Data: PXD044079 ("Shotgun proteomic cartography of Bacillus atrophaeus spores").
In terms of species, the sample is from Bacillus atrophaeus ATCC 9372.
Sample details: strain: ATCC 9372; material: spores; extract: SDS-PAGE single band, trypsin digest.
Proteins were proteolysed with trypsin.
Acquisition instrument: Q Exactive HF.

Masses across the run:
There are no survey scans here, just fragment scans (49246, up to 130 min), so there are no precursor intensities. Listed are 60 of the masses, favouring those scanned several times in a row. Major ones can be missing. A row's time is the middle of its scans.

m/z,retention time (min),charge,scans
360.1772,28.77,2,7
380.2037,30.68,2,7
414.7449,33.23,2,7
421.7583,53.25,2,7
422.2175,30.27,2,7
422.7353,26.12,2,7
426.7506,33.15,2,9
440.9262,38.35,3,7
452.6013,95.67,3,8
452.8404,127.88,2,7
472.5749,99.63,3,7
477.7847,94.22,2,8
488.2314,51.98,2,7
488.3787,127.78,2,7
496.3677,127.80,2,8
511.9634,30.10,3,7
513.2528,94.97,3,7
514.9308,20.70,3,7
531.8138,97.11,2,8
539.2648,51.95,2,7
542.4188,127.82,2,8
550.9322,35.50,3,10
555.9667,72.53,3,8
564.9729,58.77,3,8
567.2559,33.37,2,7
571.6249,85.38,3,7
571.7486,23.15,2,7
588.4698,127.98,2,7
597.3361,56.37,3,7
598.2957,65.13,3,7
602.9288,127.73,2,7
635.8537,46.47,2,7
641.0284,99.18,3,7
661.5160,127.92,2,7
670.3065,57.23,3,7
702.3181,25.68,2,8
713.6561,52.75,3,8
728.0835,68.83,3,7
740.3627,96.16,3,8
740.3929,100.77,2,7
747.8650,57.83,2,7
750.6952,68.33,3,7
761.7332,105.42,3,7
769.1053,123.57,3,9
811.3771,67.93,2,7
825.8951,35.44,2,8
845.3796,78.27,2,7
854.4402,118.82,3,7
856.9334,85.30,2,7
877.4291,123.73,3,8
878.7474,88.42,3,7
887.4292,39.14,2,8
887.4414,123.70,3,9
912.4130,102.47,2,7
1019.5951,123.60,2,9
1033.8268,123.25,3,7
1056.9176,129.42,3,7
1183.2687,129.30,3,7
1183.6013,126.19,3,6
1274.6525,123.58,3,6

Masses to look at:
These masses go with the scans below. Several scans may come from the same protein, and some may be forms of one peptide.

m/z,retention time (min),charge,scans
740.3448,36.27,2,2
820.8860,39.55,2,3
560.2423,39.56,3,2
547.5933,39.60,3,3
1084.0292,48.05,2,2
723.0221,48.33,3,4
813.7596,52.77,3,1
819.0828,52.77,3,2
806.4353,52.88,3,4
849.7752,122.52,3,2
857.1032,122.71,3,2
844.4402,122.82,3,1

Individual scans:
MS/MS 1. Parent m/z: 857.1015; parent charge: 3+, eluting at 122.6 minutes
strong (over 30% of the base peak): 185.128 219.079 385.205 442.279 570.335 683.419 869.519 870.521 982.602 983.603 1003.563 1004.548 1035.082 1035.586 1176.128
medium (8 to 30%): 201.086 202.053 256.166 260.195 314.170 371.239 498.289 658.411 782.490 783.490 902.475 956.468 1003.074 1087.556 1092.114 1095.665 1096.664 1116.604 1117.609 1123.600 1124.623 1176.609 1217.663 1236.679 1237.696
Annotated peaks: {"260.195": "y2", "658.411": "y6", "902.475": "y8", "1116.604": "y10", "1176.128": "y22^2+", "219.079": "b2", "1117.609": "y10 13C"}
Hits:
#1 AM[Oxidation]LEDISVLTGGEVITEDLGLDLK + a sodium ion in place of a proton (+21.982 Da) (site open) (about even)
From: Chaperonin GroEL (groEL, A0ABM5LTA9), if the peptide is right

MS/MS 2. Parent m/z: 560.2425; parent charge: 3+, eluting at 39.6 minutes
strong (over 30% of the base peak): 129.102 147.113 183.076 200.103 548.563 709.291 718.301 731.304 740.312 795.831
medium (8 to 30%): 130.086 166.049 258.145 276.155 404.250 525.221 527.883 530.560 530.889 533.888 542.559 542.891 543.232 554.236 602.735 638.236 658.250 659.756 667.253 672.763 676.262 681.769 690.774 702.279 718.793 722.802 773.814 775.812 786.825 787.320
Annotated peaks: {"147.113": "y1", "276.155": "y2", "404.250": "y3", "690.774": "y11^2+", "740.312": "y12^2+", "200.103": "b2", "702.279": "b12^2+", "129.102": "y1-H2O", "130.086": "y1-NH3", "258.145": "y2-H2O", "681.769": "y11-H2O^2+", "731.304": "y12-H2O^2+", "795.831": "y13-NH3^2+", "183.076": "b2-NH3", "554.236": "prec-H2O^3+"}
Hits:
#1 AQVEETTSEFDKEK + a calcium ion in place of two protons (+37.947 Da) (site open) (about even)
From: Chaperonin GroEL (groEL, A0ABM5LTA9), if the peptide is right

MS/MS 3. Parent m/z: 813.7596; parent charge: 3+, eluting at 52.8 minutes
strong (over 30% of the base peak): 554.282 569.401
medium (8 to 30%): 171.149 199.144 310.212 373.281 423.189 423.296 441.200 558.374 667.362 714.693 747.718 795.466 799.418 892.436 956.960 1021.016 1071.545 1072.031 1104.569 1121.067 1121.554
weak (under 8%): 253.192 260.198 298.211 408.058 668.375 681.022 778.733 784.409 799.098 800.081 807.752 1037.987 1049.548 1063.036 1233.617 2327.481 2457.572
Annotated peaks: {"558.374": "y5", "1104.569": "y11", "892.436": "y17^2+", "956.960": "y18^2+", "1021.016": "y19^2+", "1071.545": "y20^2+", "714.693": "y20^3+", "1121.067": "y21^2+", "747.718": "y21^3+", "199.144": "b2", "298.211": "b3", "1063.036": "y20-NH3^2+", "171.149": "a2", "807.752": "prec-H2O^3+"}
Hits:
#1 VVVTKENTTIVEGSGETDKIAAR with a sodium ion in place of a proton (+21.982 Da) (unlocalised) (about even)
From: Chaperonin GroEL (groEL, A0ABM5LTA9), if the peptide is right

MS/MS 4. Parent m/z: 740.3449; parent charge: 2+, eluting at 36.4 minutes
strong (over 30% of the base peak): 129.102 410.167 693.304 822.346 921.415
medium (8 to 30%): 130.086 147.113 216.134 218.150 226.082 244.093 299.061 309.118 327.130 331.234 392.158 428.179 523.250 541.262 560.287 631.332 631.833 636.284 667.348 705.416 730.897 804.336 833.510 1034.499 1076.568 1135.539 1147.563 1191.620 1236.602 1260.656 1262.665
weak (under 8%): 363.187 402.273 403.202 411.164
Annotated peaks: {"147.113": "y1", "363.187": "y3", "636.284": "y6", "693.304": "y7", "822.346": "y8", "921.415": "y9", "1034.499": "y10", "1135.539": "y11", "1236.602": "y12", "244.093": "b2", "129.102": "y1-H2O", "130.086": "y1-NH3", "804.336": "y8-H2O", "226.082": "b2-H2O", "327.130": "b3-H2O", "428.179": "b4-H2O", "541.262": "b5-H2O"}
Hits:
#1 ENTTIVEGSGETDK (almost certain)
From: Chaperonin GroEL (groEL, A0ABM5LTA9)

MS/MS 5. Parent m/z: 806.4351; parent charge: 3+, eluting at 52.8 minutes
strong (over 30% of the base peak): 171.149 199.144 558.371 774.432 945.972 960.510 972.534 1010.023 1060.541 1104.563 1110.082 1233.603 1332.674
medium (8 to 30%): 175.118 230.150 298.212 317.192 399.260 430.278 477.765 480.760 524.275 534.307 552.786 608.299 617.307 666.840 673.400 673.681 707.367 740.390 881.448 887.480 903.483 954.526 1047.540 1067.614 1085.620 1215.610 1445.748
Annotated peaks: {"175.118": "y1", "317.192": "y3", "430.278": "y4", "558.371": "y5", "673.400": "y6", "903.483": "y8", "960.510": "y9", "480.760": "y9^2+", "1047.540": "y10", "524.275": "y10^2+", "1104.563": "y11", "552.786": "y11^2+", "1233.603": "y12", "617.307": "y12^2+", "1332.674": "y13", "666.840": "y13^2+", "1445.748": "y14", "881.448": "y17^2+", "945.972": "y18^2+", "1010.023": "y19^2+", "1060.541": "y20^2+", "707.367": "y20^3+", "1110.082": "y21^2+", "740.390": "y21^3+", "199.144": "b2", "298.212": "b3", "399.260": "b4", "972.534": "b9", "1085.620": "b10", "608.299": "y12-H2O^2+", "954.526": "b9-H2O", "477.765": "b9-H2O^2+", "1067.614": "b10-H2O", "534.307": "b10-H2O^2+", "171.149": "a2", "230.150": "internal TK"}
Hits:
#1 VVVTKENTTIVEGSGETDKIAAR (almost certain)
From: Chaperonin GroEL (groEL, A0ABM5LTA9)

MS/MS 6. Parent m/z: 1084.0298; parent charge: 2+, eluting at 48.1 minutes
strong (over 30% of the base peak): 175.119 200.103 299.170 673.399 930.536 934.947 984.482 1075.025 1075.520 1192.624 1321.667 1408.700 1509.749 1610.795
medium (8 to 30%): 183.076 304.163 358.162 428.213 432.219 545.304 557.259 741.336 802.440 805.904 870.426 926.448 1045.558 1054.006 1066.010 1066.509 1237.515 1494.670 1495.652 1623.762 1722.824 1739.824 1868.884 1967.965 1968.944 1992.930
Annotated peaks: {"175.119": "y1", "304.163": "y2", "432.219": "y3", "545.304": "y4", "673.399": "y5", "802.440": "y6", "930.536": "y7", "1045.558": "y8", "1192.624": "y9", "1321.667": "y10", "1408.700": "y11", "1509.749": "y12", "1610.795": "y13", "805.904": "y13^2+", "1739.824": "y14", "870.426": "y14^2+", "1868.884": "y15", "934.947": "y15^2+", "1967.965": "y16", "984.482": "y16^2+", "200.103": "b2", "299.170": "b3", "428.213": "b4", "557.259": "b5", "1237.515": "b11", "1494.670": "b13", "1992.930": "b17", "1722.824": "y14-NH3", "183.076": "b2-NH3", "741.336": "b7-H2O", "1075.025": "prec-H2O^2+", "1075.520": "prec-NH3^2+", "358.162": "internal VEE"}
Hits:
#1 AQVEETTSEFDKEKLQER (almost certain)
From: Chaperonin GroEL (groEL, A0ABM5LTA9)

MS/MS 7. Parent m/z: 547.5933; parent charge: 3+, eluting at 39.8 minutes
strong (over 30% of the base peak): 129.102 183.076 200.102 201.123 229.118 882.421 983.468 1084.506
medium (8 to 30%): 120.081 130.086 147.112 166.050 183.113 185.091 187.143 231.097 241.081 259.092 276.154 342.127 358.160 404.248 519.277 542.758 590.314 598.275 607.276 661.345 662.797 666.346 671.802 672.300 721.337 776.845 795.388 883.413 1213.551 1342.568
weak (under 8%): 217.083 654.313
Relative to scan 6, the neutral mass is about 526.29 Da lighter. Recurring here: scan 6's b2. Moved by the same mass: that scan's y5 to 147.112 (y1 here), y6 to 276.154 (y2 here), y7 to 404.248 (y3 here), y8 to 519.277 (y4 here), y9 to 666.346 (y5 here).
Annotated peaks: {"147.112": "y1", "276.154": "y2", "404.248": "y3", "519.277": "y4", "666.346": "y5", "795.388": "y6", "882.421": "y7", "983.468": "y8", "1084.506": "y9", "542.758": "y9^2+", "1213.551": "y10", "607.276": "y10^2+", "671.802": "y11^2+", "721.337": "y12^2+", "200.102": "b2", "129.102": "y1-H2O", "130.086": "y1-NH3", "598.275": "y10-H2O^2+", "662.797": "y11-H2O^2+", "776.845": "y13-NH3^2+", "183.076": "b2-NH3", "201.123": "internal VE-CO", "217.083": "internal SE", "229.118": "internal VE", "231.097": "internal ET", "241.081": "internal EE-H2O", "259.092": "internal EE", "358.160": "internal VEE", "120.081": "imm. F", "672.300": "y11^2+ 13C"}
Hits:
#1 AQVEETTSEFDKEK (almost certain)
From: Chaperonin GroEL (groEL, A0ABM5LTA9)

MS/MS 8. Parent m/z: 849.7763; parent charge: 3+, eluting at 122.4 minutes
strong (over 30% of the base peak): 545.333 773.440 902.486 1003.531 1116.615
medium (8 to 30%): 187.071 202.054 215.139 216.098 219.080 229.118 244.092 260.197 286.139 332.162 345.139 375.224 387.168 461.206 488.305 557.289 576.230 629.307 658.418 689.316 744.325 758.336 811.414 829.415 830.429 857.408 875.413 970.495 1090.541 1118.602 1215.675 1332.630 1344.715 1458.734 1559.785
Annotated peaks: {"260.197": "y2", "375.224": "y3", "488.305": "y4", "545.333": "y5", "658.418": "y6", "773.440": "y7", "902.486": "y8", "1003.531": "y9", "1116.615": "y10", "1215.675": "y11", "1344.715": "y12", "1559.785": "y15", "219.080": "b2", "332.162": "b3", "461.206": "b4", "576.230": "b5", "689.316": "b6", "875.413": "b8", "1332.630": "b13", "758.336": "b7-H2O", "811.414": "b8-CH4SO", "857.408": "b8-H2O", "970.495": "b9-H2O", "187.071": "internal GE", "215.139": "internal LT", "216.098": "internal TGG", "229.118": "internal DI", "244.092": "internal GGE", "286.139": "internal GEV", "345.139": "internal TGGE"}
Hits:
#1 AM[Oxidation]LEDISVLTGGEVITEDLGLDLK (almost certain)
From: Chaperonin GroEL (groEL, A0ABM5LTA9)

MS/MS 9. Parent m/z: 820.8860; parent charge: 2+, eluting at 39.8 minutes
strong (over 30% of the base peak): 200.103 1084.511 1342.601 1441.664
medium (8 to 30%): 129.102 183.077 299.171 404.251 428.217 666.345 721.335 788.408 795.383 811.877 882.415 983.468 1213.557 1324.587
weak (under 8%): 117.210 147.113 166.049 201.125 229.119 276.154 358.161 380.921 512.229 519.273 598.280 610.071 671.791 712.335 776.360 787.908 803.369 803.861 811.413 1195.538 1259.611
The same neutral mass as scan 7, in a different charge state and at about the same time. The peaks in common include that scan's y5, y6, y7, y8, y9, y10, y11^2+ and y12^2+.
Annotated peaks: {"147.113": "y1", "276.154": "y2", "404.251": "y3", "519.273": "y4", "666.345": "y5", "795.383": "y6", "882.415": "y7", "983.468": "y8", "1084.511": "y9", "1213.557": "y10", "1342.601": "y11", "671.791": "y11^2+", "1441.664": "y12", "721.335": "y12^2+", "200.103": "b2", "299.171": "b3", "428.217": "b4", "129.102": "y1-H2O", "1195.538": "y10-H2O", "598.280": "y10-H2O^2+", "1324.587": "y11-H2O", "712.335": "y12-H2O^2+", "776.360": "y13-H2O^2+", "183.077": "b2-NH3", "811.877": "prec-H2O^2+", "201.125": "internal VE-CO", "229.119": "internal VE", "358.161": "internal VEE"}
Hits:
#1 AQVEETTSEFDKEK (almost certain)
From: Chaperonin GroEL (groEL, A0ABM5LTA9)

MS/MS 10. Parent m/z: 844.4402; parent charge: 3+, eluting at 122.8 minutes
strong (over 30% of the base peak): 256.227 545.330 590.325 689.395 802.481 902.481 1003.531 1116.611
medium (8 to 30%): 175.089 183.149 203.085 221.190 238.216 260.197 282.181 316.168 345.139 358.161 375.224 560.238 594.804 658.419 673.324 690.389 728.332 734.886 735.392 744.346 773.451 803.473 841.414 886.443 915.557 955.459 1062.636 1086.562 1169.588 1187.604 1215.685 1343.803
Against scan 8, this peptide measures about 16.01 Da lighter. The peaks in common include scan 8's y2, y3, y5, y6, y8, y9, y10 and y11. Moved by the same mass: that scan's b6 to 673.324.
Annotated peaks: {"260.197": "y2", "375.224": "y3", "545.330": "y5", "658.419": "y6", "902.481": "y8", "1003.531": "y9", "1116.611": "y10", "1215.685": "y11", "203.085": "b2", "316.168": "b3", "560.238": "b5", "673.324": "b6", "1187.604": "b12", "841.414": "b8-H2O", "1169.588": "b12-H2O", "175.089": "a2", "345.139": "internal TGGE", "358.161": "internal LED"}
Hits:
#1 AMLEDISVLTGGEVITEDLGLDLK (almost certain)
From: Chaperonin GroEL (groEL, A0ABM5LTA9)
Probable co-eluting peptide: LPFGGGSGGGVSITPIAFLIVGTTGVR, charge 3, m/z 844.14; its peaks: y6 590.325, y7 689.395, y8 802.481, b11 886.443, y9 915.557, y10 1062.636, b13 1086.562, y13 1343.803

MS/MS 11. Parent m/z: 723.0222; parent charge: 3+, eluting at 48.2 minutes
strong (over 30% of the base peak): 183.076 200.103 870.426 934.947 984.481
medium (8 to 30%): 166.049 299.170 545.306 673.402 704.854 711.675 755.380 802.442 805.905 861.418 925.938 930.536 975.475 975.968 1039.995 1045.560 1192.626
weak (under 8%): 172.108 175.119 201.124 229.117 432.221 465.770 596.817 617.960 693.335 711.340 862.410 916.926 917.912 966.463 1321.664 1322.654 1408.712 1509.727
Same neutral mass as scan 6, in a different charge state and at about the same time. Shared peaks include that scan's y9, y10, y11, y12, y13^2+, y14^2+, y15^2+ and y16^2+.
Annotated peaks: {"175.119": "y1", "432.221": "y3", "545.306": "y4", "673.402": "y5", "802.442": "y6", "930.536": "y7", "465.770": "y7^2+", "1045.560": "y8", "1192.626": "y9", "596.817": "y9^2+", "1321.664": "y10", "1408.712": "y11", "704.854": "y11^2+", "1509.727": "y12", "755.380": "y12^2+", "805.905": "y13^2+", "870.426": "y14^2+", "934.947": "y15^2+", "984.481": "y16^2+", "200.103": "b2", "299.170": "b3", "861.418": "y14-H2O^2+", "925.938": "y15-H2O^2+", "975.475": "y16-H2O^2+", "975.968": "y16-NH3^2+", "1039.995": "y17-NH3^2+", "183.076": "b2-NH3", "172.108": "a2", "201.124": "internal VE-CO", "229.117": "internal VE"}
Hits:
#1 AQVEETTSEFDKEKLQER (almost certain)
From: Chaperonin GroEL (groEL, A0ABM5LTA9)

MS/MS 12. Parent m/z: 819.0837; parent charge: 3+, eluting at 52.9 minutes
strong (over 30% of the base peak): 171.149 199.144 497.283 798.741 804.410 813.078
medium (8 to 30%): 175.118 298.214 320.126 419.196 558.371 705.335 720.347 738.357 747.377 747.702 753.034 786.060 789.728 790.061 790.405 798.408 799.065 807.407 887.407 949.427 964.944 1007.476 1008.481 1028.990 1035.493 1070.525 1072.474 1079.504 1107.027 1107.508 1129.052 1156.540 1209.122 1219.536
Annotated peaks: {"175.118": "y1", "558.371": "y5", "964.944": "y18^2+", "1028.990": "y19^2+", "1079.504": "y20^2+", "1129.052": "y21^2+", "753.034": "y21^3+", "786.060": "y22^3+", "199.144": "b2", "298.214": "b3", "949.427": "b18^2+", "1070.525": "y20-H2O^2+", "171.149": "a2", "813.078": "prec-H2O^3+"}
Hits:
#1 VVVTKENTTIVEGSGETDKIAAR with a calcium ion in place of two protons (+37.947 Da) (unlocalised) (about even)
From: Chaperonin GroEL (groEL, A0ABM5LTA9), if the peptide is right

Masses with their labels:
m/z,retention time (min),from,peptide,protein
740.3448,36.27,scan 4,ENTTIVEGSGETDK,groEL
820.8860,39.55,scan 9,AQVEETTSEFDKEK,groEL
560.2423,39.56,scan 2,AQVEETTSEFDKEK + a calcium ion in place of two protons (+37.947 Da) (site open) (only a guess),"groEL, if the peptide is right"
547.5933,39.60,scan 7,AQVEETTSEFDKEK,groEL
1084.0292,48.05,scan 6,AQVEETTSEFDKEKLQER,groEL
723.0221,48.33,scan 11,AQVEETTSEFDKEKLQER,groEL
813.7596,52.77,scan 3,VVVTKENTTIVEGSGETDKIAAR + a sodium ion in place of a proton (+21.982 Da) (site open) (only a guess),"groEL, if the peptide is right"
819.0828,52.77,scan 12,VVVTKENTTIVEGSGETDKIAAR + a calcium ion in place of two protons (+37.947 Da) (site open) (only a guess),"groEL, if the peptide is right"
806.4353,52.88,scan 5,VVVTKENTTIVEGSGETDKIAAR,groEL
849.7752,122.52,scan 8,AM[Oxidation]LEDISVLTGGEVITEDLGLDLK,groEL
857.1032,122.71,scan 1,"AM[Oxidation]LEDISVLTGGEVITEDLGLDLK, carrying a sodium ion in place of a proton (+21.982 Da) at an undetermined site (only a guess)","groEL, if the peptide is right"
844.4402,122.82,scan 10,AMLEDISVLTGGEVITEDLGLDLK,groEL

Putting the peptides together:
- Scans 4, 5, 6, 7, 8, 9, 10 and 11: 5 peptides of Chaperonin GroEL (groEL, A0ABM5LTA9). These scans cover residues 285-308, 321-343 and 349-366 of its 544 residues. Scans 1, 2, 3 and 12 may belong here too.